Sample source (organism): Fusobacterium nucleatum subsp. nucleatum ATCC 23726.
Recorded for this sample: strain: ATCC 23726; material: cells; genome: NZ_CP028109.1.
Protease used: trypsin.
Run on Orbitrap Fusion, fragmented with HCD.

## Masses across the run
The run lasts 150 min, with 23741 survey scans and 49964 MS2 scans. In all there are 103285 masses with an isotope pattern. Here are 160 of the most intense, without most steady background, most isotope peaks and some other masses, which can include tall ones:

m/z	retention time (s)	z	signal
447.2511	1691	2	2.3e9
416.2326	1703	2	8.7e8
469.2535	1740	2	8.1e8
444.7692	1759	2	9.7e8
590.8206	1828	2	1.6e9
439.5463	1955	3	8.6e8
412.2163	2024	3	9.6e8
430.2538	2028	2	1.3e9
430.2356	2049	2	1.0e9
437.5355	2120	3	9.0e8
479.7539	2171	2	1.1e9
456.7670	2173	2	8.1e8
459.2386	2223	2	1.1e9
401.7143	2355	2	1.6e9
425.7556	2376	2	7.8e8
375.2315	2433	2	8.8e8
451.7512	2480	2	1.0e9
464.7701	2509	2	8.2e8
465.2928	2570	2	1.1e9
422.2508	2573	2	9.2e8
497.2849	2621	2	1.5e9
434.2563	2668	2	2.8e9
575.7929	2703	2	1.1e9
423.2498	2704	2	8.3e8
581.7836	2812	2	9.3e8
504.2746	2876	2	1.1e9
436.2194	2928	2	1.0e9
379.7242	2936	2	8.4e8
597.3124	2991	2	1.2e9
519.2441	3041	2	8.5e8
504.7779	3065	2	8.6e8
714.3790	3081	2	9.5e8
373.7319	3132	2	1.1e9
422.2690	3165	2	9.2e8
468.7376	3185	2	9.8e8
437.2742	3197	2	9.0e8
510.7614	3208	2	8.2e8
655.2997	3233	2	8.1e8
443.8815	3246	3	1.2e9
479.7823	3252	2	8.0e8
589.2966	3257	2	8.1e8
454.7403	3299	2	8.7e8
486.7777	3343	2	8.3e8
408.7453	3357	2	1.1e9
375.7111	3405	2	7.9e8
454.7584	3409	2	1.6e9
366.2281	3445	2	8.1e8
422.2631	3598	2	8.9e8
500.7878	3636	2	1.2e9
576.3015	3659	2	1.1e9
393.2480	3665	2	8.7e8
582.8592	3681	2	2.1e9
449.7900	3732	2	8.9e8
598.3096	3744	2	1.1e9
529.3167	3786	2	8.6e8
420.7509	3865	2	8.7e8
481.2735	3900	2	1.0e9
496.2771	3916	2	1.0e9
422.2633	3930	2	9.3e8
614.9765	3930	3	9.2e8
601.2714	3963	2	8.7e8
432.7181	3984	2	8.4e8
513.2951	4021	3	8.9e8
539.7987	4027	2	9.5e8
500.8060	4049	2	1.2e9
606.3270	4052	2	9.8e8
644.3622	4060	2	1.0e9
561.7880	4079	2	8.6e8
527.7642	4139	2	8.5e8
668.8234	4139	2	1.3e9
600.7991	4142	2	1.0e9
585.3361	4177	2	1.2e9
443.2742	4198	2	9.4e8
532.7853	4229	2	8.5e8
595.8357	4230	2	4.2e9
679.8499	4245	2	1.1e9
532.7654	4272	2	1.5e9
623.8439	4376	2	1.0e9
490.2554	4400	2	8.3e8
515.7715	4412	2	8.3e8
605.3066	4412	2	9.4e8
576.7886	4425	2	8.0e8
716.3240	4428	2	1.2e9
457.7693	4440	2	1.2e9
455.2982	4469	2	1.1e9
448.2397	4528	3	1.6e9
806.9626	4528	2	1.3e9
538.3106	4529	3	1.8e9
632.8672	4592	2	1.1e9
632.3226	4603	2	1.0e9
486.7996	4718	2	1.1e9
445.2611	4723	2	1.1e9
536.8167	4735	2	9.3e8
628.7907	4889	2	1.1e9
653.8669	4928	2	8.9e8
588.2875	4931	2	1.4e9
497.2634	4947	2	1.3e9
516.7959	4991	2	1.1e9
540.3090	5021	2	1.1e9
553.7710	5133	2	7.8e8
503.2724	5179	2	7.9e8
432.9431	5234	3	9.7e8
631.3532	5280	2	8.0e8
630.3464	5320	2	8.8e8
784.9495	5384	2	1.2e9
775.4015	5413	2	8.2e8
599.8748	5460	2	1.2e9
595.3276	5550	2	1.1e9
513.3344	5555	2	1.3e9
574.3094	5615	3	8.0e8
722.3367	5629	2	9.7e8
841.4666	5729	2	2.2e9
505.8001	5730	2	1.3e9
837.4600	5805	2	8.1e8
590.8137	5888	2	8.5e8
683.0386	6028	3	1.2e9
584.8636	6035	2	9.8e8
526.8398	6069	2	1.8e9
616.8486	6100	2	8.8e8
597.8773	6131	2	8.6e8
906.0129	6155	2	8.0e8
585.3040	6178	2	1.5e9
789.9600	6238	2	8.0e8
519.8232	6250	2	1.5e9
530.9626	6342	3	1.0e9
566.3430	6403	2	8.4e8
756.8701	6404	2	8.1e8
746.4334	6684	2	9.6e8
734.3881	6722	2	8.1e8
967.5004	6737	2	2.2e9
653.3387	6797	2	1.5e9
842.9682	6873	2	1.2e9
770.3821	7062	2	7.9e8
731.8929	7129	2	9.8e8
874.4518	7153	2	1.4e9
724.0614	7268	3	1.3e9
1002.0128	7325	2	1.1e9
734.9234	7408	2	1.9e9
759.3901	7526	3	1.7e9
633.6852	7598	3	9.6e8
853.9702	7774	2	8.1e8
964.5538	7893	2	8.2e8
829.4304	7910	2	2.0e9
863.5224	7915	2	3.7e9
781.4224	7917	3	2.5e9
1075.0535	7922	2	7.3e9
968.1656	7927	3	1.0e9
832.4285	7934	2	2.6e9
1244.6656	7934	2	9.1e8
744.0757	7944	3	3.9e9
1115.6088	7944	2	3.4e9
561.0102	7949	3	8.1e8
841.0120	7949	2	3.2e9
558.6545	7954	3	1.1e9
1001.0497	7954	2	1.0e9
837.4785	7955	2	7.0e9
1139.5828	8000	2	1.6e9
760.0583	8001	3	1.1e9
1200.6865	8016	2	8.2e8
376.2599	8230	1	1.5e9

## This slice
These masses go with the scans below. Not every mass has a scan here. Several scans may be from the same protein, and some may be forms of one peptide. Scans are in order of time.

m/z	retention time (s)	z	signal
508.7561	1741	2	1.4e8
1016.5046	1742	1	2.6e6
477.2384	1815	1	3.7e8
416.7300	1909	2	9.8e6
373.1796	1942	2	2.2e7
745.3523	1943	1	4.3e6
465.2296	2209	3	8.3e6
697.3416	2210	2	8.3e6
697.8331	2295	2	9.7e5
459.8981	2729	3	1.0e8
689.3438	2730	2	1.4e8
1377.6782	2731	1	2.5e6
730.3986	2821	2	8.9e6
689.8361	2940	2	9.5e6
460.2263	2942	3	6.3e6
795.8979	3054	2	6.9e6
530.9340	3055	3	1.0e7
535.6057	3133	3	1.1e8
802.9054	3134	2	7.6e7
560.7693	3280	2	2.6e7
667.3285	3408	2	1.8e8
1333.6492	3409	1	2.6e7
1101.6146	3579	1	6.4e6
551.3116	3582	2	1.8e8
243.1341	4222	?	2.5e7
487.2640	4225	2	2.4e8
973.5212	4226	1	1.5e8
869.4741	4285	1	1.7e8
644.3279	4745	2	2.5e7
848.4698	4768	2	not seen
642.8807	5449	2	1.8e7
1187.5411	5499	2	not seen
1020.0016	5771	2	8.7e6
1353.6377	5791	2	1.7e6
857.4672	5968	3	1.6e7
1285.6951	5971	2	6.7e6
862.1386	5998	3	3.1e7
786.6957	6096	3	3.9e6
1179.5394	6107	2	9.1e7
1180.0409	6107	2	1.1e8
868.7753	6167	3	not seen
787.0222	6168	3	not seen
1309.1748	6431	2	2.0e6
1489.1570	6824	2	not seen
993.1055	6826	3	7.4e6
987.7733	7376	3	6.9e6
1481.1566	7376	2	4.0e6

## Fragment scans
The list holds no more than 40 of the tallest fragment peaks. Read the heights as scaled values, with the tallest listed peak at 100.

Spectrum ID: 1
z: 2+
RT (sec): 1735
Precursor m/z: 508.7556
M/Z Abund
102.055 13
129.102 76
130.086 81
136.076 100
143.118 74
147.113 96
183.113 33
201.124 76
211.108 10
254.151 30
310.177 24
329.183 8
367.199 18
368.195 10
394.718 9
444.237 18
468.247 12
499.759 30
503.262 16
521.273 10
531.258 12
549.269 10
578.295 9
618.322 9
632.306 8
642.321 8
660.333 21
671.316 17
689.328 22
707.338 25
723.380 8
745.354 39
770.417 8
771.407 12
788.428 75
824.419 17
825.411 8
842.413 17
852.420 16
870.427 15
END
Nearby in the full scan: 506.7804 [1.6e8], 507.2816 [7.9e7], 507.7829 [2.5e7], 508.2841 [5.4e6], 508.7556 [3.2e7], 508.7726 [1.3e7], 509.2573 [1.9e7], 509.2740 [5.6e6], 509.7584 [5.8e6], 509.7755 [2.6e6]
Top candidate: EK[Methyl]GGYTGYK 90%
From: Autotransporter beta-domain protein (HMPREF0397_1283, D5RDJ8)
Marked peaks: 102.055 a1; 129.102 y1-H2O; 130.086 y1-NH3; 136.076 immonium Y; 147.113 y1; 254.151 b2-H2O; 310.177 y2; 329.183 b3; 367.199 y3; 368.195 b4-H2O; 444.237 y8^2; 468.247 y4; 521.273 a5; 531.258 b5-H2O; 549.269 b5; 632.306 b6-H2O; 689.328 b7-H2O; 707.338 b7; 745.354 y7

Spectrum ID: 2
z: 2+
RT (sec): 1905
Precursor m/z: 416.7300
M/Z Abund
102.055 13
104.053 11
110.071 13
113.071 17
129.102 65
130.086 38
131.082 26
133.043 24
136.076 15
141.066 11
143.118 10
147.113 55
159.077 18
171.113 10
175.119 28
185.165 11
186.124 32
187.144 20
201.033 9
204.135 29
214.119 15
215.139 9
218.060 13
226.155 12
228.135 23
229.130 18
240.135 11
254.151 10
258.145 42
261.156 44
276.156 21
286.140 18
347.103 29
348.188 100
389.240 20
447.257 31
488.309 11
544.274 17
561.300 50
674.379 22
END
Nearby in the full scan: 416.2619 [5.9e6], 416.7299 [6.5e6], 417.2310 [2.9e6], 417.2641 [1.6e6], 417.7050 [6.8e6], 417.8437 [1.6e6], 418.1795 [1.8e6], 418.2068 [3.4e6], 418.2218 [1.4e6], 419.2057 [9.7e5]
Top candidate: GTINVSGGK 99%
From: Autotransporter beta-domain protein (HMPREF0397_1283, D5RDJ8)
Marked peaks: 129.102 y1-H2O; 130.086 y1-NH3; 131.082 a2; 141.066 b2-H2O; 147.113 y1; 159.077 b2; 186.124 y2-H2O; 187.144 int TI-CO; 204.135 y2; 214.119 int NV; 215.139 int TI; 228.135 int IN; 254.151 b3-H2O; 261.156 y3; 348.188 y4; 447.257 y5; 544.274 y6-NH3; 561.300 y6; 674.379 y7

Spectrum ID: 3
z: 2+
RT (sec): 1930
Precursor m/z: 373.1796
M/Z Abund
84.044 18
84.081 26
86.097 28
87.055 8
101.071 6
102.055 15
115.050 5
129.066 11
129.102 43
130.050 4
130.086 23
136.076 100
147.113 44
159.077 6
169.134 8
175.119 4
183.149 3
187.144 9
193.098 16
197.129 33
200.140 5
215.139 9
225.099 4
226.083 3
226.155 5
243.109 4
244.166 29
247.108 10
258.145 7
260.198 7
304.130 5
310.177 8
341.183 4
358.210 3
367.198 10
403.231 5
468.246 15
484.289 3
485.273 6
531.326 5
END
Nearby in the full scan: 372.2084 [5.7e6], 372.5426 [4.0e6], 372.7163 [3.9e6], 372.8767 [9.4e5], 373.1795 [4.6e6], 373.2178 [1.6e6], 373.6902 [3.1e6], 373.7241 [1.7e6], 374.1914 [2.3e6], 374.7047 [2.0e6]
Against scan 1, the neutral mass is about 271.15 Da lighter. Recurring here: scan 1's y1, y2, y3 and y4.
Top candidate: GGYTGYK 90%
From: Autotransporter beta-domain protein (HMPREF0397_1283, D5RDJ8)
Marked peaks: 84.081 immonium K-NH3; 87.055 a2; 115.050 b2; 129.102 y1-H2O; 130.086 y1-NH3; 136.076 immonium Y; 147.113 y1; 310.177 y2; 367.198 y3; 468.246 y4

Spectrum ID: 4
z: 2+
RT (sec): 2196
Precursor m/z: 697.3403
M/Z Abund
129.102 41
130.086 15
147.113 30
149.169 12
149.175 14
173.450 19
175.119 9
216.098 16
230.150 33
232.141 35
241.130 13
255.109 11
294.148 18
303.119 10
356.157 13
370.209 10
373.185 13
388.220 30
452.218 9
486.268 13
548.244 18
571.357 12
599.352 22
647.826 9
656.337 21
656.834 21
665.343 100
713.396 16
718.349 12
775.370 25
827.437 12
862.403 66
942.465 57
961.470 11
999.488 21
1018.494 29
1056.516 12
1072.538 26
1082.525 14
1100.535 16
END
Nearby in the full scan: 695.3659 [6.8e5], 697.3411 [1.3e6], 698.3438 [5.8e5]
Top candidate: TRDILNNDGTM[Oxidation]K 99%
From: Autotransporter beta-domain protein (HMPREF0397_1283, D5RDJ8)
Marked peaks: 129.102 y1-H2O; 130.086 y1-NH3; 147.113 y1; 230.150 y2-CH4SO; 241.130 b2-NH3; 294.148 y2; 356.157 b3-NH3; 373.185 b3; 388.220 y4-CH4SO; 452.218 y4; 486.268 b4; 571.357 a5; 599.352 b5; 665.343 prec-CH4SO^2; 713.396 b6; 827.437 b7; 942.465 b8; 999.488 b9; 1072.538 a10; 1082.525 b10-H2O; 1100.535 b10
Likely also present: GTNTGVSGGISNDGR, 2+, precursor 696.33. Ions: 175.119 y1; 232.141 y2; 548.244 y5; 718.349 y7; 775.370 y8; 862.403 y9; 961.470 y10; 1018.494 y11

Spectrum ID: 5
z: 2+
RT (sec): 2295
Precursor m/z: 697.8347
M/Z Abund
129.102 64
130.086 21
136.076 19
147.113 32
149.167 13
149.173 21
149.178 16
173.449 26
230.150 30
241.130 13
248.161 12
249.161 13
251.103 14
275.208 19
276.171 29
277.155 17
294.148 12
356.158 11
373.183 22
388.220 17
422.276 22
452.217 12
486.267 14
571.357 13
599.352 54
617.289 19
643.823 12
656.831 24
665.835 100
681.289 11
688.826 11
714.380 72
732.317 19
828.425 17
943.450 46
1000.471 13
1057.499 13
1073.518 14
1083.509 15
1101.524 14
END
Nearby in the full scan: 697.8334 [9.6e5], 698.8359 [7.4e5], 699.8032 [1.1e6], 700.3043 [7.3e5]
Relative to scan 4, this peptide measures about 0.99 Da heavier. The peaks in common include scan 4's b3, b4, b5, y1, y2 and y4. Shifted by that mass: that scan's b6 to 714.380, b7 to 828.425, b8 to 943.450, b9 to 1000.471, b10 to 1101.524.
Top candidate: TRDILN[Deamidated]NDGTM[Oxidation]K 99%
From: Autotransporter beta-domain protein (HMPREF0397_1283, D5RDJ8)
Marked peaks: 129.102 y1-H2O; 130.086 y1-NH3; 147.113 y1; 230.150 y2-CH4SO; 241.130 b2-NH3; 294.148 y2; 356.158 b3-NH3; 373.183 b3; 388.220 y4-CH4SO; 452.217 y4; 486.267 b4; 571.357 a5; 599.352 b5; 617.289 y6-CH4SO; 665.835 prec-CH4SO^2; 681.289 y6; 688.826 prec-H2O^2; 714.380 b6; 732.317 y7-CH4SO; 828.425 b7; 943.450 b8; 1000.471 b9; 1073.518 a10; 1083.509 b10-H2O; 1101.524 b10

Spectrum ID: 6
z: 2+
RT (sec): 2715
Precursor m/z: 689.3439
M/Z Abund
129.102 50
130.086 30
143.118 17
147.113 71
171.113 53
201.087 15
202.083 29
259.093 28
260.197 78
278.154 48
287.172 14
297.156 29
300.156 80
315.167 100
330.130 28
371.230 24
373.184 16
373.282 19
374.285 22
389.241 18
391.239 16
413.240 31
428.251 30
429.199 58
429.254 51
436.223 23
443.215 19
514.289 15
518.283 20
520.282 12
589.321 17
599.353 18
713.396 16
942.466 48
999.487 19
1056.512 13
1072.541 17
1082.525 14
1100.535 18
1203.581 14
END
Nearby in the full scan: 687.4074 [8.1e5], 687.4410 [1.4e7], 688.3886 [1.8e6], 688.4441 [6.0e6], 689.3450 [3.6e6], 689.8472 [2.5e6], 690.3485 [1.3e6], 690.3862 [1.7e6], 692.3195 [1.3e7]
Compared with scan 4, this peptide measures about 15.99 Da lighter. The peaks in common include that scan's b3, b5, b6, b8, b9, b10 and y1. Shifted by that mass: that scan's y2 to 278.154, y4 to 436.223.
Top candidate: TRDILNNDGTMK 99%
From: Autotransporter beta-domain protein (HMPREF0397_1283, D5RDJ8)
Marked peaks: 129.102 y1-H2O; 130.086 y1-NH3; 147.113 y1; 278.154 y2; 373.184 b3; 436.223 y4; 599.353 b5; 713.396 b6; 942.466 b8; 999.487 b9; 1072.541 a10; 1082.525 b10-H2O; 1100.535 b10

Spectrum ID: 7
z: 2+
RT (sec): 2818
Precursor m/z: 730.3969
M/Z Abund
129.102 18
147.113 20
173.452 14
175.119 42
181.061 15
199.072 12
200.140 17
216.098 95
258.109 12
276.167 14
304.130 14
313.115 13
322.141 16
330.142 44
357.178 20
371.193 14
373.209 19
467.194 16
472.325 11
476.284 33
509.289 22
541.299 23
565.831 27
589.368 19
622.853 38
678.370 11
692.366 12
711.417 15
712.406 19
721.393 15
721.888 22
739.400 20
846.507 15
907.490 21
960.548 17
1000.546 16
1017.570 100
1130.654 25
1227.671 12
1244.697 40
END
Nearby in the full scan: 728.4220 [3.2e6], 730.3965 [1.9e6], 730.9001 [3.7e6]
Top candidate: unidentified

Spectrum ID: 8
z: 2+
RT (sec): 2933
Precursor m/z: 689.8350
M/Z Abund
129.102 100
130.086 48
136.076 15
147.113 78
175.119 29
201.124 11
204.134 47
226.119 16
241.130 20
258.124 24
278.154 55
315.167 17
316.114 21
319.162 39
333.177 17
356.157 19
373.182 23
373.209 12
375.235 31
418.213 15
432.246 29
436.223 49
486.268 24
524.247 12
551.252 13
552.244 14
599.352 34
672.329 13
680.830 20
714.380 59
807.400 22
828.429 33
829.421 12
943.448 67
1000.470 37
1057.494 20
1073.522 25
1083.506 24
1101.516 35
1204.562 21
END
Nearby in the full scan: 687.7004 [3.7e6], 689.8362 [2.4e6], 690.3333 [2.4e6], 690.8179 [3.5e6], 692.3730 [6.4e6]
Relative to scan 6, this peptide measures about 0.98 Da heavier. Shared peaks include that scan's b3, b5, y1, y2 and y4. Shifted by that mass: scan 6's b6 to 714.380, b8 to 943.448, b9 to 1000.470, b10 to 1101.516.
Top candidate: TRDILN[Deamidated]NDGTMK 85% / TRDILNN[Deamidated]DGTMK 15%
Localization is not certain.
From: Autotransporter beta-domain protein (HMPREF0397_1283, D5RDJ8)
Marked peaks, assuming the first: 129.102 y1-H2O; 130.086 y1-NH3; 147.113 y1; 241.130 b2-NH3; 278.154 y2; 356.157 b3-NH3; 373.182 b3; 418.213 y4-H2O; 436.223 y4; 486.268 b4; 551.252 y5; 599.352 b5; 680.830 prec-H2O^2; 714.380 b6; 828.429 b7; 943.448 b8; 1000.470 b9; 1073.522 a10; 1083.506 b10-H2O; 1101.516 b10

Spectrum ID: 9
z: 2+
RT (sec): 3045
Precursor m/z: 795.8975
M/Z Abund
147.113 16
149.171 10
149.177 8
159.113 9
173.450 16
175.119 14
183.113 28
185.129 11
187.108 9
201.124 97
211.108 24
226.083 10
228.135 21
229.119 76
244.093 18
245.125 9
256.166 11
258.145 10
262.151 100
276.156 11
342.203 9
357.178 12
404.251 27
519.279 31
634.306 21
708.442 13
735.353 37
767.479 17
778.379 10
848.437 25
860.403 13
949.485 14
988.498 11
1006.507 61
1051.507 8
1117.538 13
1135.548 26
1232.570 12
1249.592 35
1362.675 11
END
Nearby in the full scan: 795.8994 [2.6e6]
Top candidate: EVINEGTLTDDKEK 99%
From: Autotransporter beta-domain protein (HMPREF0397_1283, D5RDJ8)
Marked peaks: 147.113 y1; 201.124 a2; 211.108 b2-H2O; 226.083 int NE-H2O; 228.135 int IN; 229.119 b2; 244.093 int NE; 258.145 y2-H2O; 276.156 y2; 342.203 b3; 357.178 int INE; 404.251 y3; 519.279 y4; 634.306 y5; 735.353 y6; 848.437 y7; 949.485 y8; 988.498 y9-H2O; 1006.507 y9; 1117.538 y10-H2O; 1135.548 y10; 1232.570 y11-NH3; 1249.592 y11; 1362.675 y12

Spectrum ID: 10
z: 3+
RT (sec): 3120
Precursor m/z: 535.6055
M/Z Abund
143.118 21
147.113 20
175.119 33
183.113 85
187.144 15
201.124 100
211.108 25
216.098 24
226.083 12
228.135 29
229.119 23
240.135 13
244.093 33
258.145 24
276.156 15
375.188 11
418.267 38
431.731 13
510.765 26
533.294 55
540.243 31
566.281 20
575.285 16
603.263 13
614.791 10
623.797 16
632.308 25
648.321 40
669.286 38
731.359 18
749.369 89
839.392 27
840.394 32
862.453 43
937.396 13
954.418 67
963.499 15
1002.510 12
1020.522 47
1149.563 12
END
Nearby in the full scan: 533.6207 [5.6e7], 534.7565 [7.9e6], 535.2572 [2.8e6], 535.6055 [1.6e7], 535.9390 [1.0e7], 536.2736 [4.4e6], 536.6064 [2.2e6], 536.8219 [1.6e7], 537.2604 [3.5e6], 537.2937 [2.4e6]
Relative to scan 9, this peptide measures about 14.01 Da heavier. Recurring here: scan 9's b2, y1 and y2. Shifted by that mass: that scan's y3 to 418.267, y4 to 533.294, y5 to 648.321, y6 to 749.369, y7 to 862.453.
Top candidate: EVINEGTLTDDK[Methyl]EK 90%
From: Autotransporter beta-domain protein (HMPREF0397_1283, D5RDJ8)
Marked peaks: 147.113 y1; 201.124 a2; 211.108 b2-H2O; 216.098 int NE-CO; 226.083 int NE-H2O; 228.135 int IN; 229.119 b2; 244.093 int NE; 258.145 y2-H2O; 276.156 y2; 375.188 y6^2; 418.267 y3; 431.731 y7^2; 510.765 y9^2; 533.294 y4; 566.281 y10-H2O^2; 575.285 y10^2; 623.797 y11-NH3^2; 632.308 y11^2; 648.321 y5; 731.359 y6-H2O; 749.369 y6; 862.453 y7; 963.499 y8; 1002.510 y9-H2O; 1020.522 y9; 1149.563 y10

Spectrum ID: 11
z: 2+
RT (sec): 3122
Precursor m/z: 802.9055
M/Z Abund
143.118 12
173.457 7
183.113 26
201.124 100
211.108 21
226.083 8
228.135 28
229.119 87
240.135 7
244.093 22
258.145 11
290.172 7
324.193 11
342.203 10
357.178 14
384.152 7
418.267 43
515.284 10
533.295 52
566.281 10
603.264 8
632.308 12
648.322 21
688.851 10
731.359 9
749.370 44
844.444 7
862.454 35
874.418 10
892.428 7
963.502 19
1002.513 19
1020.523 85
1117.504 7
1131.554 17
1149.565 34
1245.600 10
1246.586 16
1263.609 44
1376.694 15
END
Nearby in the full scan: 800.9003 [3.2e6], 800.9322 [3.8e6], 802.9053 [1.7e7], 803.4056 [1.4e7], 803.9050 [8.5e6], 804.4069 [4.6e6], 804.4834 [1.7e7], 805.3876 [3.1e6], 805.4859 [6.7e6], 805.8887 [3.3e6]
Same neutral mass as scan 10, in a different charge state and at about the same time. A modification may sit on another residue here, which would move the fragments between the two sites. Recurring here: scan 10's y4, y5, y6, y7, y8, y9, y10 and y11^2.
Top candidate: EVINEGTLTDDKEK[Methyl] 60% / EVINEGTLTDDK[Methyl]EK 25% / other 15%
Localization is not certain.
From: Autotransporter beta-domain protein (HMPREF0397_1283, D5RDJ8)
Marked peaks, assuming the first: 143.118 y1-H2O; 201.124 a2; 211.108 b2-H2O; 226.083 int NE-H2O; 228.135 int IN; 229.119 b2; 240.135 int KE-H2O; 244.093 int NE; 258.145 int KE; 290.172 y2; 324.193 b3-H2O; 342.203 b3; 357.178 int INE; 418.267 y3; 515.284 y4-H2O; 533.295 y4; 566.281 y10-H2O^2; 632.308 y11^2; 648.322 y5; 688.851 y12^2; 731.359 y6-H2O; 749.370 y6; 844.444 y7-H2O; 862.454 y7; 963.502 y8; 1002.513 y9-H2O; 1020.523 y9; 1131.554 y10-H2O; 1149.565 y10; 1245.600 y11-H2O; 1246.586 y11-NH3; 1263.609 y11; 1376.694 y12

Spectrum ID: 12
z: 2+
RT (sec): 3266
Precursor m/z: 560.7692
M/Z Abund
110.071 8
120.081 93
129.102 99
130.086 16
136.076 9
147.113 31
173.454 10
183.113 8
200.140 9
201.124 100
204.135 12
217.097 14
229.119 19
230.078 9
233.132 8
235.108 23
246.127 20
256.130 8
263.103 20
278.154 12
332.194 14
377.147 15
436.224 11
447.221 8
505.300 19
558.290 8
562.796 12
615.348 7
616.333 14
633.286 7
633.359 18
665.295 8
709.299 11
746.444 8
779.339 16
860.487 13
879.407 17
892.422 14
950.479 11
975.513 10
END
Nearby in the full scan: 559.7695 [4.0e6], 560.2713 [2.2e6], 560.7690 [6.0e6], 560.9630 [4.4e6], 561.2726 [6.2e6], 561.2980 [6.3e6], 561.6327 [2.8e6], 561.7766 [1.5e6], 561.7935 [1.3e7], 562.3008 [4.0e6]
Against scan 6, the neutral mass is about 257.15 Da lighter. Shared peaks include that scan's y1, y2 and y4.
Top candidate: DILNNDGTMK 99%
From: Autotransporter beta-domain protein (HMPREF0397_1283, D5RDJ8)
Marked peaks: 129.102 y1-H2O; 130.086 y1-NH3; 147.113 y1; 201.124 a2; 229.119 b2; 278.154 y2; 436.224 y4; 665.295 y6; 779.339 y7; 892.422 y8

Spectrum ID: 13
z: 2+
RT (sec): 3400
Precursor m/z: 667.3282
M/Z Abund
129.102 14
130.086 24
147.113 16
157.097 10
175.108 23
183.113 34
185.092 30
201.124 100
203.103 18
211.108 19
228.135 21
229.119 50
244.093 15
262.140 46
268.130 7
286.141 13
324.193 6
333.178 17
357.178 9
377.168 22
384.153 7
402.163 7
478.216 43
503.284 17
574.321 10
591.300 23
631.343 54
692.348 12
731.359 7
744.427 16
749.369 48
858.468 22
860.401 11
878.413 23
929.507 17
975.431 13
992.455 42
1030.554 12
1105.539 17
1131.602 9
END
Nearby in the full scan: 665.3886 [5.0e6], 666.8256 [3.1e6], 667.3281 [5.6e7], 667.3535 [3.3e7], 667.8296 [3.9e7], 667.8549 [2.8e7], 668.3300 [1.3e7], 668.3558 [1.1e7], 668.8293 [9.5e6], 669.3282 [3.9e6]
Against scan 9, the neutral mass is about 257.14 Da lighter. The peaks in common include that scan's b2 and y1. Moved by the same mass: that scan's y4 to 262.140 (y2 here), y5 to 377.168 (y3 here), y6 to 478.216 (y4 here), y7 to 591.300 (y5 here), y8 to 692.348 (y6 here).
Top candidate: EVINEGTLTDDK 99%
From: Autotransporter beta-domain protein (HMPREF0397_1283, D5RDJ8)
Marked peaks: 129.102 y1-H2O; 130.086 y1-NH3; 147.113 y1; 201.124 a2; 211.108 b2-H2O; 228.135 int IN; 229.119 b2; 244.093 int NE; 262.140 y2; 324.193 b3-H2O; 357.178 int INE; 377.168 y3; 402.163 int NEGT; 478.216 y4; 591.300 y5; 692.348 y6; 731.359 y7-H2O; 749.369 y7; 860.401 y8-H2O; 878.413 y8; 975.431 y9-NH3; 992.455 y9; 1105.539 y10
Likely also present: TTTTANIGAGLADK, 2+, precursor 667.35. Ions: 203.103 b2; 333.178 y3; 503.284 y5; 574.321 y6; 631.343 y7; 744.427 y8; 858.468 y9; 929.507 y10; 1030.554 y11; 1131.602 y12

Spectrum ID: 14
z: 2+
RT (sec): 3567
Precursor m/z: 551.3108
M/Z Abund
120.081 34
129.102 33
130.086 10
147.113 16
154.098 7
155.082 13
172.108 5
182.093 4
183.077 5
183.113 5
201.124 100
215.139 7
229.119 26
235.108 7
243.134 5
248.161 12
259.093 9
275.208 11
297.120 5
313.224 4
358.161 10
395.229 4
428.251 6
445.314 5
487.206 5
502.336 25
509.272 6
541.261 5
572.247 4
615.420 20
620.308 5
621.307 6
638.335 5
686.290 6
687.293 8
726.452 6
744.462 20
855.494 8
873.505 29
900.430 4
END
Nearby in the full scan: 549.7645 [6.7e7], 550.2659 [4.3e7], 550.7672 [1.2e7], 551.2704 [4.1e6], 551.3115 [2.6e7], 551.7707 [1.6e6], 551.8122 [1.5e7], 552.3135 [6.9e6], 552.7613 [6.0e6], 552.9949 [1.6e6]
Top candidate: DLEEIGGLKK 99%
From: Autotransporter beta-domain protein (HMPREF0397_1283, D5RDJ8)
Marked peaks: 129.102 y1-H2O; 130.086 y1-NH3; 147.113 y1; 201.124 a2; 215.139 int LE-CO; 229.119 b2; 243.134 int LE; 259.093 int EE; 275.208 y2; 358.161 b3; 428.251 y8-H2O^2; 445.314 y4; 487.206 b4; 502.336 y5; 615.420 y6; 726.452 y7-H2O; 744.462 y7; 855.494 y8-H2O; 873.505 y8

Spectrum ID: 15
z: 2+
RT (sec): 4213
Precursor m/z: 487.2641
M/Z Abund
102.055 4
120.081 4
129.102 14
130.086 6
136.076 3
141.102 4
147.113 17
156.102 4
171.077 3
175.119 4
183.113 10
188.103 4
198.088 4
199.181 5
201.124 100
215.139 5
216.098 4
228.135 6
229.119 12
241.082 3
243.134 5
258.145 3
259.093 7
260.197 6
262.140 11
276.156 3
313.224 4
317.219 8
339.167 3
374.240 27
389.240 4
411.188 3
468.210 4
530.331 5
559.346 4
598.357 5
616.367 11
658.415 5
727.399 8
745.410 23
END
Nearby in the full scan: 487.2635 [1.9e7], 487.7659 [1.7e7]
Against scan 14, this peptide measures about 128.09 Da lighter. Recurring here: scan 14's b2 and y1. Shifted by that mass: scan 14's y4 to 317.219 (y3 here), y5 to 374.240 (y4 here), y7 to 616.367 (y6 here), y8 to 745.410 (y7 here).
Top candidate: DLEEIGGLK 95%
From: Autotransporter beta-domain protein (HMPREF0397_1283, D5RDJ8)
Marked peaks: 102.055 immonium E; 129.102 y1-H2O; 130.086 y1-NH3; 147.113 y1; 201.124 a2; 215.139 int LE-CO; 228.135 int IGG; 229.119 b2; 241.082 int EE-H2O; 243.134 int LE; 259.093 int EE; 260.197 y2; 317.219 y3; 374.240 y4; 598.357 y6-H2O; 616.367 y6; 727.399 y7-H2O; 745.410 y7

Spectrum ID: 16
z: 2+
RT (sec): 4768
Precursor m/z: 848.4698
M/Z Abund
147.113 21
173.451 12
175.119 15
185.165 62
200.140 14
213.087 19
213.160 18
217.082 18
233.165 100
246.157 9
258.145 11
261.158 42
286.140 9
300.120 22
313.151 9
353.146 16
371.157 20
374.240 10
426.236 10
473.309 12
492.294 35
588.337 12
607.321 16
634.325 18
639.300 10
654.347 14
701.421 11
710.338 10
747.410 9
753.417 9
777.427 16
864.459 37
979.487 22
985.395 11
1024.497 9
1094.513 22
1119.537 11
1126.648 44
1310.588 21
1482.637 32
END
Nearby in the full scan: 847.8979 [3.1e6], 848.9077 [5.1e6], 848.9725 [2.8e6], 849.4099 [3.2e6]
Top candidate: AKPDSAPNTIIDVINK 99%
From: Autotransporter beta-domain protein (HMPREF0397_1283, D5RDJ8)
Marked peaks: 147.113 y1; 200.140 b2; 261.158 y2; 300.120 int PDS; 313.151 int PNT; 371.157 int PDSA; 374.240 y3; 426.236 int PNTI; 473.309 y4; 588.337 y5; 654.347 int PNTIID; 701.421 y6; 1126.648 y10

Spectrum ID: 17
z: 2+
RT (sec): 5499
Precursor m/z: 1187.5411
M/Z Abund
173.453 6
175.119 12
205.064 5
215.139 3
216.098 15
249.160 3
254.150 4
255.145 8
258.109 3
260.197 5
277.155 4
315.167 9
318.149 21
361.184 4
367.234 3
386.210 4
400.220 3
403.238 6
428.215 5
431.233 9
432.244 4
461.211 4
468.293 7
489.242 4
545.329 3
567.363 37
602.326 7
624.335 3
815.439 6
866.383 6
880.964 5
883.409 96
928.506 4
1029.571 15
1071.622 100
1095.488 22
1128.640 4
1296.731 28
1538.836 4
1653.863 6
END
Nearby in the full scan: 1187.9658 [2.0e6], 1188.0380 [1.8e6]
Top candidate: IGM[Oxidation]ILTQEFDDPDPGNNYYR 90%
From: Autotransporter beta-domain protein (HMPREF0397_1283, D5RDJ8)
Marked peaks: 175.119 y1; 254.150 b3-CH4SO; 318.149 b3; 367.234 b4-CH4SO; 403.238 a4; 431.233 b4; 866.383 y7-NH3; 883.409 y7; 1095.488 y9

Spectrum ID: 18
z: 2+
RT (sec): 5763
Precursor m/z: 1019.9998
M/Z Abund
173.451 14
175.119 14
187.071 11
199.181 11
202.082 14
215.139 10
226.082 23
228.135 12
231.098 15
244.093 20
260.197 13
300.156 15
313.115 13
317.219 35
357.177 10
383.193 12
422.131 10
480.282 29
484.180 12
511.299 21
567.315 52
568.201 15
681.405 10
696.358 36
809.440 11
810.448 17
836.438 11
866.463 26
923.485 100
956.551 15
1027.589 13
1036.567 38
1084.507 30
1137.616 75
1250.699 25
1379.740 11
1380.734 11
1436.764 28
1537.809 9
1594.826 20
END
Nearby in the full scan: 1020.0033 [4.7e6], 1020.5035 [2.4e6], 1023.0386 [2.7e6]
Top candidate: ENSNGTGEITLGGIESYGLK 99%
From: Autotransporter beta-domain protein (HMPREF0397_1283, D5RDJ8)
Marked peaks: 187.071 int GE; 202.082 int NS; 215.139 int IT; 226.082 b2-H2O; 228.135 int LGG; 244.093 b2; 260.197 y2; 300.156 int GEI; 313.115 b3-H2O; 317.219 y3; 357.177 int GGIE; 480.282 y4; 484.180 b5-H2O; 567.315 y5; 696.358 y6; 809.440 y7; 866.463 y8; 923.485 y9; 1036.567 y10; 1137.616 y11; 1250.699 y12; 1379.740 y13; 1380.734 y13 iso1; 1436.764 y14; 1537.809 y15; 1594.826 y16

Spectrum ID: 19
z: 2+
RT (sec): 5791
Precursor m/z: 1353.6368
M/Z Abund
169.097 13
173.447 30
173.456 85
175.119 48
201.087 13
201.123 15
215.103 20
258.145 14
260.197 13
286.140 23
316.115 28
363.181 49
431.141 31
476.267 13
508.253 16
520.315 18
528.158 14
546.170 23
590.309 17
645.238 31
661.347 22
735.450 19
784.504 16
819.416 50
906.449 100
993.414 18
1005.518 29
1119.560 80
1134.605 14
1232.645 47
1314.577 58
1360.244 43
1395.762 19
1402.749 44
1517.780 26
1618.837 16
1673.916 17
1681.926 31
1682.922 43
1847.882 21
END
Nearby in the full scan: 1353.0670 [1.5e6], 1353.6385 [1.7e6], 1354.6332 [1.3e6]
Top candidate: VDAEDDITNDTN[Deamidated]GIINVSGTANIGMR 90%
From: Autotransporter beta-domain protein (HMPREF0397_1283, D5RDJ8)
Marked peaks: 175.119 y1; 201.087 int AE; 215.103 b2; 258.145 a3; 286.140 b3; 316.115 int DAE; 363.181 y3; 431.141 int DAED; 476.267 y4; 590.309 y5; 645.238 b6; 661.347 y6; 819.416 y8; 906.449 y9; 1005.518 y10; 1119.560 y11; 1232.645 y12; 1402.749 y14; 1517.780 y15; 1618.837 y16; 1847.882 y18

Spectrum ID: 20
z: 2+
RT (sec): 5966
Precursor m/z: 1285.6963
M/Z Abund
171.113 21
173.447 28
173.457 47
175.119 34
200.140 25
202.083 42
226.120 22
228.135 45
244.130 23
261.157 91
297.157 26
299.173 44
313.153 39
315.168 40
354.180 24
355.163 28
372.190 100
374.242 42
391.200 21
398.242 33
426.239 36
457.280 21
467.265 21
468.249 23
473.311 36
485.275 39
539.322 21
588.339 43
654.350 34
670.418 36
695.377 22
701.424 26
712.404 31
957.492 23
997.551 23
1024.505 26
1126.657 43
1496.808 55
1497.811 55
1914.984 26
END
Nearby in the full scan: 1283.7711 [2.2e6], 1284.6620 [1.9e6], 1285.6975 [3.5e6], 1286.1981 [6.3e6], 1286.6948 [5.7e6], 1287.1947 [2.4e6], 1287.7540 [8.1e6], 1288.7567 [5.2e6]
Relative to scan 16, this peptide measures about 874.45 Da heavier. The peaks in common include that scan's y2, y3, y4, y5, y6 and y10.
Top candidate: NSIGIQVYAKPDSAPNTIIDVINK 99%
From: Autotransporter beta-domain protein (HMPREF0397_1283, D5RDJ8)
Marked peaks: 171.113 int IG; 200.140 int AK; 202.083 b2; 228.135 int QV; 244.130 y2-NH3; 261.157 y2; 297.157 b3-H2O; 299.173 int GIQ; 313.153 int PNT; 315.168 b3; 354.180 b4-H2O; 355.163 b4-NH3; 372.190 b4; 374.242 y3; 391.200 int QVY; 398.242 int GIQV; 426.239 int PNTI; 457.280 a5; 467.265 b5-H2O; 468.249 b5-NH3; 473.311 y4; 485.275 b5; 539.322 int PNTII; 588.339 y5; 654.350 int PNTIID; 695.377 b7-NH3; 701.424 y6; 712.404 b7; 1126.657 y10; 1496.808 y14; 1497.811 y14 iso1

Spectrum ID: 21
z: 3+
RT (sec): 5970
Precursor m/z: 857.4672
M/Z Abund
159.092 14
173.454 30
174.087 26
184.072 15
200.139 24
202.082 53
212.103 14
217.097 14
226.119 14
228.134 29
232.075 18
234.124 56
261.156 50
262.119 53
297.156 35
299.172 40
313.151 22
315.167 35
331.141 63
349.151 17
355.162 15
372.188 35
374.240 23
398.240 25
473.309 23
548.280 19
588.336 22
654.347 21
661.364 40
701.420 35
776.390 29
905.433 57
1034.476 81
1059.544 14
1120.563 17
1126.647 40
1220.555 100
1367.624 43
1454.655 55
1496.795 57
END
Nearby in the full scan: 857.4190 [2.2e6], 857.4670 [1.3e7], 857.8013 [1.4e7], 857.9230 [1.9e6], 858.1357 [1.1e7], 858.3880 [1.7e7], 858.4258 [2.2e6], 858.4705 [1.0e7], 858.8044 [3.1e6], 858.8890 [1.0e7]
Same neutral mass as scan 20, at another charge and at about the same time. Recurring here: scan 20's b4, y2, y3, y4, y5, y6, y10 and y14.
Top candidate: NSIGIQVYAKPDSAPNTIIDVINK 90%
From: Autotransporter beta-domain protein (HMPREF0397_1283, D5RDJ8)
Marked peaks: 174.087 a2; 184.072 b2-H2O; 202.082 b2; 261.156 y2; 297.156 b3-H2O; 299.172 int GIQ; 313.151 int PNT; 315.167 b3; 355.162 b4-NH3; 372.188 b4; 374.240 y3; 398.240 int GIQV; 473.309 y4; 588.336 y5; 654.347 int PNTIID; 701.420 y6; 1126.647 y10; 1496.795 y14
Likely also present: NFSFWEEDINTSAR, 2+, precursor 858.39. Ions: 262.119 b2; 349.151 b3; 548.280 y5; 661.364 y6; 776.390 y7; 905.433 y8; 1034.476 y9; 1220.555 y10; 1367.624 y11; 1454.655 y12

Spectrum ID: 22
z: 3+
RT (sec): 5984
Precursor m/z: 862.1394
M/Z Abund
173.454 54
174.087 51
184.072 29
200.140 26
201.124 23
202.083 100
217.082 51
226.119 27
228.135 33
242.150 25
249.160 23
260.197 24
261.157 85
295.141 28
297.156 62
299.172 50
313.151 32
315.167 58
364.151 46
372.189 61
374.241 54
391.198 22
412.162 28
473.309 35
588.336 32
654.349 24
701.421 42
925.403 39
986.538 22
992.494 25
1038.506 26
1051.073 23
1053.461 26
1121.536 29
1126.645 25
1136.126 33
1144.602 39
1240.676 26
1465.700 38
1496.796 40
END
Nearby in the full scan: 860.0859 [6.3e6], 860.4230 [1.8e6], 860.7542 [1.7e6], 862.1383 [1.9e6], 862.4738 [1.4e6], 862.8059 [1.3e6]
Top candidate: NSIGIQVYAK[Methyl]PDSAPNTIIDVINK 35% / other 65%
From: Autotransporter beta-domain protein (HMPREF0397_1283, D5RDJ8), if the peptide is right
Marked peaks: 174.087 a2; 184.072 b2-H2O; 200.140 int QV-CO; 201.124 int SI; 202.083 b2; 228.135 int QV; 242.150 int IQ; 261.157 y2; 295.141 int PNT-H2O; 297.156 b3-H2O; 299.172 int GIQ; 313.151 int PNT; 315.167 b3; 372.189 b4; 374.241 y3; 391.198 int QVY; 473.309 y4; 588.336 y5; 654.349 int PNTIID; 701.421 y6; 986.538 y18^2; 1126.645 y10; 1496.796 y14

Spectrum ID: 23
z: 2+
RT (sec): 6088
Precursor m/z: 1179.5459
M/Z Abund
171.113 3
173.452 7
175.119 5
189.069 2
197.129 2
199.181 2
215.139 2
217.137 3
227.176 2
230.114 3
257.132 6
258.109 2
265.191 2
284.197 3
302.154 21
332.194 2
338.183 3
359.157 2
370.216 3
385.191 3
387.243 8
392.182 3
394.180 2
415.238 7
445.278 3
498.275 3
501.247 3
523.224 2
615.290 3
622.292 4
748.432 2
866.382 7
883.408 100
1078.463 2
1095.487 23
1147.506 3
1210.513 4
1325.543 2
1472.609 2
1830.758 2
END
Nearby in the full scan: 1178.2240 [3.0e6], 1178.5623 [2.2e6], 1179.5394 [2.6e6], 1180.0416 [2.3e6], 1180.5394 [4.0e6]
Compared with scan 17, the neutral mass is about 15.99 Da lighter. The peaks in common include scan 17's y1, y7 and y9. Moved by the same mass: that scan's b3 to 302.154, b4 to 415.238.
Top candidate: IGMILTQEFDDPDPGNNYYR 99%
From: Autotransporter beta-domain protein (HMPREF0397_1283, D5RDJ8)
Marked peaks: 171.113 b2; 175.119 y1; 189.069 int GM; 197.129 int LT-H2O; 199.181 int IL-CO; 215.139 int LT; 227.176 int IL; 230.114 int TQ; 258.109 int QE; 302.154 b3; 338.183 y2; 359.157 int TQE; 387.243 a4; 415.238 b4; 501.247 y3; 615.290 y4; 866.382 y7-NH3; 883.408 y7; 1078.463 y9-NH3; 1095.487 y9; 1210.513 y10; 1325.543 y11; 1472.609 y12; 1830.758 y15

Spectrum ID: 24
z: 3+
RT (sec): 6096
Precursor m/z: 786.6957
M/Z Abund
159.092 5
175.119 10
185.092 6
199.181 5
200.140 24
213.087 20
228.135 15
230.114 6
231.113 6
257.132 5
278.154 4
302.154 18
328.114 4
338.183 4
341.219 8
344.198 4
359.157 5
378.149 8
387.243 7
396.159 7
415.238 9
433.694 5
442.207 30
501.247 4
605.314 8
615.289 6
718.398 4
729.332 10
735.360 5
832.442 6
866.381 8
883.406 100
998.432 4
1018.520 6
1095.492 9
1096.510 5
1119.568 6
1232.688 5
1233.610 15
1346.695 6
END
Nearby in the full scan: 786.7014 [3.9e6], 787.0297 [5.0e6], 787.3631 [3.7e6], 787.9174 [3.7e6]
The same neutral mass as scan 23, in a different charge state and at about the same time. The peaks in common include scan 23's b3, b4, y1, y2, y3, y4, y7 and y9.
Top candidate: IGMILTQEFDDPDPGNNYYR 99%
From: Autotransporter beta-domain protein (HMPREF0397_1283, D5RDJ8)
Marked peaks: 175.119 y1; 185.092 int DP-CO; 213.087 int DP; 230.114 int TQ; 302.154 b3; 328.114 int DDP; 338.183 y2; 359.157 int TQE; 387.243 a4; 415.238 b4; 433.694 y7-NH3^2; 442.207 y7^2; 501.247 y3; 615.289 y4; 729.332 y5; 866.381 y7-NH3; 883.406 y7; 998.432 y8; 1095.492 y9

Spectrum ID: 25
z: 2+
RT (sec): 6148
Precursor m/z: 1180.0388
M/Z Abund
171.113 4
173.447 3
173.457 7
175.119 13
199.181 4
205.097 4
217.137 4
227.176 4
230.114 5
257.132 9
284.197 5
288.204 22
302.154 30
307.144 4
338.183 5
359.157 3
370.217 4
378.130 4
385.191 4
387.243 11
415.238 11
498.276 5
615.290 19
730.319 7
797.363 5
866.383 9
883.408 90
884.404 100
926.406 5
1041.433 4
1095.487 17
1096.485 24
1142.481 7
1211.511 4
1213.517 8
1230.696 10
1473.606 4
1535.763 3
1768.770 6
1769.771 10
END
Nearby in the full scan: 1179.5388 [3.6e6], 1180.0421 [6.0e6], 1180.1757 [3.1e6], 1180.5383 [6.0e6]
Relative to scan 23, the neutral mass is about 0.99 Da heavier. Recurring here: scan 23's b2, b3, b4, y1, y2 and y4. Moved by the same mass: scan 23's y9 to 1096.485, y10 to 1211.511, y12 to 1473.606.
Top candidate: IGMILTQEFDDPDPGN[Deamidated]NYYR 90%
From: Autotransporter beta-domain protein (HMPREF0397_1283, D5RDJ8)
Marked peaks: 171.113 b2; 175.119 y1; 199.181 int IL-CO; 227.176 int IL; 230.114 int TQ; 302.154 b3; 338.183 y2; 359.157 int TQE; 378.130 int FDD; 387.243 a4; 415.238 b4; 615.290 y4; 730.319 y5; 1096.485 y9; 1211.511 y10; 1473.606 y12

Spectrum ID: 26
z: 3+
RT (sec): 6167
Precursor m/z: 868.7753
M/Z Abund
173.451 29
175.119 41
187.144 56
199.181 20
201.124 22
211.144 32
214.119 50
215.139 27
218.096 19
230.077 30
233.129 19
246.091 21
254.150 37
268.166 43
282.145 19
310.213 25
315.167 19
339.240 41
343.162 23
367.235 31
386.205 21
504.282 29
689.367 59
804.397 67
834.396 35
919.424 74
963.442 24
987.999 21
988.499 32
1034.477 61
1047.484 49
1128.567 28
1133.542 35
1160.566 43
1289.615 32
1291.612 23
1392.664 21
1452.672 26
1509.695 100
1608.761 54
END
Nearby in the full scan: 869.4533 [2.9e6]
Top candidate: ATVNMIGPLVVGYEIQN[Deamidated]DNAGSGKR 99%
From: Autotransporter beta-domain protein (HMPREF0397_1283, D5RDJ8)
Marked peaks: 175.119 y1; 201.124 int TV; 211.144 int PL; 214.119 int VN; 218.096 int NM-CO; 230.077 int DN; 246.091 int NM; 254.150 b3-H2O; 268.166 int IGP; 310.213 int PLV; 315.167 int TVN; 367.235 int GPLV; 386.205 b4; 689.367 y7; 804.397 y8; 919.424 y9; 987.999 y19^2; 988.499 y19^2 iso1; 1047.484 y10; 1160.566 y11; 1289.615 y12; 1452.672 y13; 1509.695 y14; 1608.761 y15

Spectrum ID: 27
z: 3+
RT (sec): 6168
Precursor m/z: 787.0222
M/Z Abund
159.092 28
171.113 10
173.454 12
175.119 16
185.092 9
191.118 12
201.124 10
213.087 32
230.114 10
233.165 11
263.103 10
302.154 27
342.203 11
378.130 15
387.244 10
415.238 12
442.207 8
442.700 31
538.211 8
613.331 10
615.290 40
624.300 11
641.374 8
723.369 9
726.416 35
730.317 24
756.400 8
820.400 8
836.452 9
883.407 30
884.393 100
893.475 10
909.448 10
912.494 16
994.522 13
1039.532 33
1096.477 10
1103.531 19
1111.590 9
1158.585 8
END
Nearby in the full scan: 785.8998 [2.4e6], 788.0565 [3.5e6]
The same neutral mass as scan 25, in a different charge state and at about the same time. The peaks in common include that scan's b2, b3, b4, y1, y4, y5 and y9.
Top candidate: IGMILTQEFDDPDPGN[Deamidated]NYYR 85% / other 15%
From: Autotransporter beta-domain protein (HMPREF0397_1283, D5RDJ8)
Marked peaks: 171.113 b2; 175.119 y1; 302.154 b3; 378.130 int FDD; 387.244 a4; 415.238 b4; 442.700 y7^2; 615.290 y4; 730.317 y5; 884.393 y7; 1096.477 y9

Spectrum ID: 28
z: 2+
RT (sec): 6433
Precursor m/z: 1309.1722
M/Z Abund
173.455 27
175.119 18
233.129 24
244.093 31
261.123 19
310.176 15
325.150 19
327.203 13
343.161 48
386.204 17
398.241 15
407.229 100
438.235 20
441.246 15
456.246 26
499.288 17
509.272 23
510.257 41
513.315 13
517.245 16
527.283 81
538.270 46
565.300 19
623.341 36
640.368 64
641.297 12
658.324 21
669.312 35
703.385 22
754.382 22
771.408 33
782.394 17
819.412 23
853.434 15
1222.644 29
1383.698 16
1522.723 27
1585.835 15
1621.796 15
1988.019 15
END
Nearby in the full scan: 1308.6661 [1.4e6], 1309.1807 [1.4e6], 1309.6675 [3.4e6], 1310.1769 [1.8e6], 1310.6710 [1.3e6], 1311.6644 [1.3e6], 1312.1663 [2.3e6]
Top candidate: ATVNMIGPLVVGYEIQNDNAGSGK[Methyl]R 35% / other 65%
From: Autotransporter beta-domain protein (HMPREF0397_1283, D5RDJ8), if the peptide is right
Marked peaks: 175.119 y1; 386.204 b4; 517.245 b5; 703.385 y7; 1522.723 y14; 1621.796 y15; 1988.019 y19

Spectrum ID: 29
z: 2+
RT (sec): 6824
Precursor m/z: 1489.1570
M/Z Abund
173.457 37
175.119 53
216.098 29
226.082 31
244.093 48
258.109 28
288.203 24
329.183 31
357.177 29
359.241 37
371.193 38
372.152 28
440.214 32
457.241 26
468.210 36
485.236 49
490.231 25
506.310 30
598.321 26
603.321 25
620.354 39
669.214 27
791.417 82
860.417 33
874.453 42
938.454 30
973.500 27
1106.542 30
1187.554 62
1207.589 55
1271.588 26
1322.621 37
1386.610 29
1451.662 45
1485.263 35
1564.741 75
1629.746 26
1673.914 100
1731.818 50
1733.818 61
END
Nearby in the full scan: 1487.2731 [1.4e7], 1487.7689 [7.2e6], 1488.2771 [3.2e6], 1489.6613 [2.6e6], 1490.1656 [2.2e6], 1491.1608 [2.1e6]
Top candidate: GGDGSENSLSSGMAVLEDTTMM[Oxidation]GNNFAIR 85% / other 15%
From: Autotransporter beta-domain protein (HMPREF0397_1283, D5RDJ8)
Marked peaks: 175.119 y1; 288.203 y2; 359.241 y3; 506.310 y4; 603.321 y5-NH3; 620.354 y5; 791.417 y7; 874.453 y8-CH4SO; 938.454 y8; 1106.542 y10-CH4SO; 1207.589 y11-CH4SO; 1271.588 y11; 1322.621 y12-CH4SO; 1386.610 y12; 1451.662 y13-CH4SO; 1564.741 y14-CH4SO

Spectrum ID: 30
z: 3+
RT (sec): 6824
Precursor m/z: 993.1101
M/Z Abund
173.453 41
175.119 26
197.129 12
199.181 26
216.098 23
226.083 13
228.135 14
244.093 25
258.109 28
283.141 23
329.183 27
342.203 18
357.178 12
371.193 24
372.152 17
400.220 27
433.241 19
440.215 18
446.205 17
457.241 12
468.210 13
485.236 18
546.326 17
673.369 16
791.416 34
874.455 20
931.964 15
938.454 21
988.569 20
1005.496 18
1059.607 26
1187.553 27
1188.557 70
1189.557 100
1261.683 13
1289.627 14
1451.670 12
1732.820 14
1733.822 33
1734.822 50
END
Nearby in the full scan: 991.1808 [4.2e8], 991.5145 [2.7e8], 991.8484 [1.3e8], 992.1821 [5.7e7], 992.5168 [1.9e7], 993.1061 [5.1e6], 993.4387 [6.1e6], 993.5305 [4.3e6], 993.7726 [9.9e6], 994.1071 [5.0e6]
Same neutral mass as scan 29, in a different charge state and at about the same time. Recurring here: that scan's y1, y7 and y8.
Top candidate: GGDGSENSLSSGMAVLEDTTMM[Oxidation]GNNFAIR 60% / other 40%
From: Autotransporter beta-domain protein (HMPREF0397_1283, D5RDJ8), if the peptide is right
Marked peaks: 175.119 y1; 791.416 y7; 874.455 y8-CH4SO; 938.454 y8; 1005.496 y9-CH4SO

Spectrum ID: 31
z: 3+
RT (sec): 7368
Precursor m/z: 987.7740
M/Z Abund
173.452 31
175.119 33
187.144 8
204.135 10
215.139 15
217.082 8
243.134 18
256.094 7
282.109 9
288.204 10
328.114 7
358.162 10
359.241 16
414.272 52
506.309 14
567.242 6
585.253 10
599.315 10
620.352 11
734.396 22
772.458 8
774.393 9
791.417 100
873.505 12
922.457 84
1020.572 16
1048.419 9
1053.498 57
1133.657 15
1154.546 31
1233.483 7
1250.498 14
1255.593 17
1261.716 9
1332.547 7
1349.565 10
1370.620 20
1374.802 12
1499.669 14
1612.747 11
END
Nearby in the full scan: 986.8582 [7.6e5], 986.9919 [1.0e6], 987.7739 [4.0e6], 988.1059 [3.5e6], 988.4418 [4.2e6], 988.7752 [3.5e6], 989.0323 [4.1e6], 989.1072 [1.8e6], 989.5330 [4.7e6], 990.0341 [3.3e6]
Against scan 29, this peptide measures about 16.00 Da lighter. The peaks in common include that scan's y1, y2, y3, y4, y5 and y7. Shifted by that mass: that scan's y8 to 922.457, y11 to 1255.593, y12 to 1370.620.
Top candidate: GGDGSENSLSSGMAVLEDTTMMGNNFAIR 99%
From: Autotransporter beta-domain protein (HMPREF0397_1283, D5RDJ8)
Marked peaks: 175.119 y1; 215.139 int LE-CO; 217.082 int SE; 243.134 int LE; 288.204 y2; 358.162 int LED; 359.241 y3; 506.309 y4; 620.352 y5; 734.396 y6; 774.393 y7-NH3; 791.417 y7; 922.457 y8; 1048.419 b12; 1053.498 y9; 1154.546 y10; 1250.498 b14; 1255.593 y11; 1332.547 b15-NH3; 1349.565 b15; 1370.620 y12; 1499.669 y13; 1612.747 y14

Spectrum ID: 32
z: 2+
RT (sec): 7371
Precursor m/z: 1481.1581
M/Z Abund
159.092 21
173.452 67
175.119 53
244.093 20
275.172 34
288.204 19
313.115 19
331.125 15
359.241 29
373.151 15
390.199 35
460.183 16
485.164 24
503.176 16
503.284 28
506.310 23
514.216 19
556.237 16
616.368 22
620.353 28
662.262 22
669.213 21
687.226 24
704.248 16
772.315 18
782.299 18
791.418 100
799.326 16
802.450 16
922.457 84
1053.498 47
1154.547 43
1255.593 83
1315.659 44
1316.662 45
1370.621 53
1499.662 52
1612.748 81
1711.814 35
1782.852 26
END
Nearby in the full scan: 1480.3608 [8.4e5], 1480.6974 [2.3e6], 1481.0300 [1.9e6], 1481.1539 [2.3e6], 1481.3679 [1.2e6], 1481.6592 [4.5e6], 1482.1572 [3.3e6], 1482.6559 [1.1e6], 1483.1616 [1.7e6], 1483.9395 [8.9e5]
Same neutral mass as scan 31, at another charge and at about the same time. Recurring here: that scan's y7, y8, y9, y10, y11, y12, y13 and y14.
Top candidate: GGDGSENSLSSGMAVLEDTTMMGNNFAIR 99%
From: Autotransporter beta-domain protein (HMPREF0397_1283, D5RDJ8)
Marked peaks: 175.119 y1; 244.093 int EN; 288.204 y2; 313.115 int SEN-H2O; 331.125 int SEN; 359.241 y3; 485.164 b6-H2O; 503.176 b6; 506.310 y4; 620.353 y5; 687.226 b8-NH3; 704.248 b8; 791.418 y7; 799.326 b9-H2O; 922.457 y8; 1053.498 y9; 1154.547 y10; 1255.593 y11; 1370.621 y12; 1499.662 y13; 1612.748 y14; 1711.814 y15; 1782.852 y16

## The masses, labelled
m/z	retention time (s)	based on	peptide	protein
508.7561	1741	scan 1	EK[Methyl]GGYTGYK	Autotransporter beta-domain protein (D5RDJ8)
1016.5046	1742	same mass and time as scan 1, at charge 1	EK[Methyl]GGYTGYK	Autotransporter beta-domain protein (D5RDJ8)
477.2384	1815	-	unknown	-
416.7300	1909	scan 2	GTINVSGGK	Autotransporter beta-domain protein (D5RDJ8)
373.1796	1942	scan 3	GGYTGYK	Autotransporter beta-domain protein (D5RDJ8)
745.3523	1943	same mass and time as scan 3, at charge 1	GGYTGYK	Autotransporter beta-domain protein (D5RDJ8)
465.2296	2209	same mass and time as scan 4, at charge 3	TRDILNNDGTM[Oxidation]K	Autotransporter beta-domain protein (D5RDJ8)
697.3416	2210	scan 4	TRDILNNDGTM[Oxidation]K	Autotransporter beta-domain protein (D5RDJ8)
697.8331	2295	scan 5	TRDILN[Deamidated]NDGTM[Oxidation]K	Autotransporter beta-domain protein (D5RDJ8)
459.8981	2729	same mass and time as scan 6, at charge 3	TRDILNNDGTMK	Autotransporter beta-domain protein (D5RDJ8)
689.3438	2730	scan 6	TRDILNNDGTMK	Autotransporter beta-domain protein (D5RDJ8)
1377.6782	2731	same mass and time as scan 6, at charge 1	TRDILNNDGTMK	Autotransporter beta-domain protein (D5RDJ8)
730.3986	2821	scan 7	unknown	-
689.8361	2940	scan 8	TRDILN[Deamidated]NDGTMK (site uncertain)	Autotransporter beta-domain protein (D5RDJ8)
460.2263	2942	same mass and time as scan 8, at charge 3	TRDILN[Deamidated]NDGTMK (site uncertain)	Autotransporter beta-domain protein (D5RDJ8)
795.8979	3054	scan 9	EVINEGTLTDDKEK	Autotransporter beta-domain protein (D5RDJ8)
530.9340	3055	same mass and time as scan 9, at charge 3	EVINEGTLTDDKEK	Autotransporter beta-domain protein (D5RDJ8)
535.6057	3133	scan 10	EVINEGTLTDDK[Methyl]EK	Autotransporter beta-domain protein (D5RDJ8)
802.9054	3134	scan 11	EVINEGTLTDDKEK[Methyl] (site uncertain)	Autotransporter beta-domain protein (D5RDJ8)
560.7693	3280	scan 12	DILNNDGTMK	Autotransporter beta-domain protein (D5RDJ8)
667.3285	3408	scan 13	EVINEGTLTDDK	Autotransporter beta-domain protein (D5RDJ8)
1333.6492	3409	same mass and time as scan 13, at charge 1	EVINEGTLTDDK	Autotransporter beta-domain protein (D5RDJ8)
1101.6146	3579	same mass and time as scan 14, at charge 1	DLEEIGGLKK	Autotransporter beta-domain protein (D5RDJ8)
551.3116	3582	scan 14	DLEEIGGLKK	Autotransporter beta-domain protein (D5RDJ8)
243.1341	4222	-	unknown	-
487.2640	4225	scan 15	DLEEIGGLK	Autotransporter beta-domain protein (D5RDJ8)
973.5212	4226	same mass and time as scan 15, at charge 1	DLEEIGGLK	Autotransporter beta-domain protein (D5RDJ8)
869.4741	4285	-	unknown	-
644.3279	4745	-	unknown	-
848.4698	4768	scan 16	AKPDSAPNTIIDVINK	Autotransporter beta-domain protein (D5RDJ8)
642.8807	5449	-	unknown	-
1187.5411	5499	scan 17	IGM[Oxidation]ILTQEFDDPDPGNNYYR	Autotransporter beta-domain protein (D5RDJ8)
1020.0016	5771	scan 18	ENSNGTGEITLGGIESYGLK	Autotransporter beta-domain protein (D5RDJ8)
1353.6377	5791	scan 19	VDAEDDITNDTN[Deamidated]GIINVSGTANIGMR	Autotransporter beta-domain protein (D5RDJ8)
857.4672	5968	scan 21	NSIGIQVYAKPDSAPNTIIDVINK	Autotransporter beta-domain protein (D5RDJ8)
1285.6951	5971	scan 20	NSIGIQVYAKPDSAPNTIIDVINK	Autotransporter beta-domain protein (D5RDJ8)
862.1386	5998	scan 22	NSIGIQVYAK[Methyl]PDSAPNTIIDVINK (only a guess)	Autotransporter beta-domain protein (D5RDJ8), if the peptide is right
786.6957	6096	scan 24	IGMILTQEFDDPDPGNNYYR	Autotransporter beta-domain protein (D5RDJ8)
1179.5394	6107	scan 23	IGMILTQEFDDPDPGNNYYR	Autotransporter beta-domain protein (D5RDJ8)
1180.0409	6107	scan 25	IGMILTQEFDDPDPGN[Deamidated]NYYR	Autotransporter beta-domain protein (D5RDJ8)
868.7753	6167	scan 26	ATVNMIGPLVVGYEIQN[Deamidated]DNAGSGKR	Autotransporter beta-domain protein (D5RDJ8)
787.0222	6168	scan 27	IGMILTQEFDDPDPGN[Deamidated]NYYR	Autotransporter beta-domain protein (D5RDJ8)
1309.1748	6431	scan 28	ATVNMIGPLVVGYEIQNDNAGSGK[Methyl]R (only a guess)	Autotransporter beta-domain protein (D5RDJ8), if the peptide is right
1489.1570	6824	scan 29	GGDGSENSLSSGMAVLEDTTMM[Oxidation]GNNFAIR	Autotransporter beta-domain protein (D5RDJ8)
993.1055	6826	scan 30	GGDGSENSLSSGMAVLEDTTMM[Oxidation]GNNFAIR (uncertain)	Autotransporter beta-domain protein (D5RDJ8), if the peptide is right
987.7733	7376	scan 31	GGDGSENSLSSGMAVLEDTTMMGNNFAIR	Autotransporter beta-domain protein (D5RDJ8)
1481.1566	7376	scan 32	GGDGSENSLSSGMAVLEDTTMMGNNFAIR	Autotransporter beta-domain protein (D5RDJ8)

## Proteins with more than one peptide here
- Scans 1, 2, 3, 4, 5, 6, 8, 9, 10, 11, 12, 13, 14, 15, 16, 17, 18, 19, 20, 21, 23, 24, 25, 26, 27, 29, 31 and 32: 16 peptides of Autotransporter beta-domain protein (HMPREF0397_1283, D5RDJ8). These scans cover residues 402-450, 482-522, 535-578, 604-632, 642-650 and 659-684 of its 2368 residues. Scans 22, 28 and 30 may belong here too.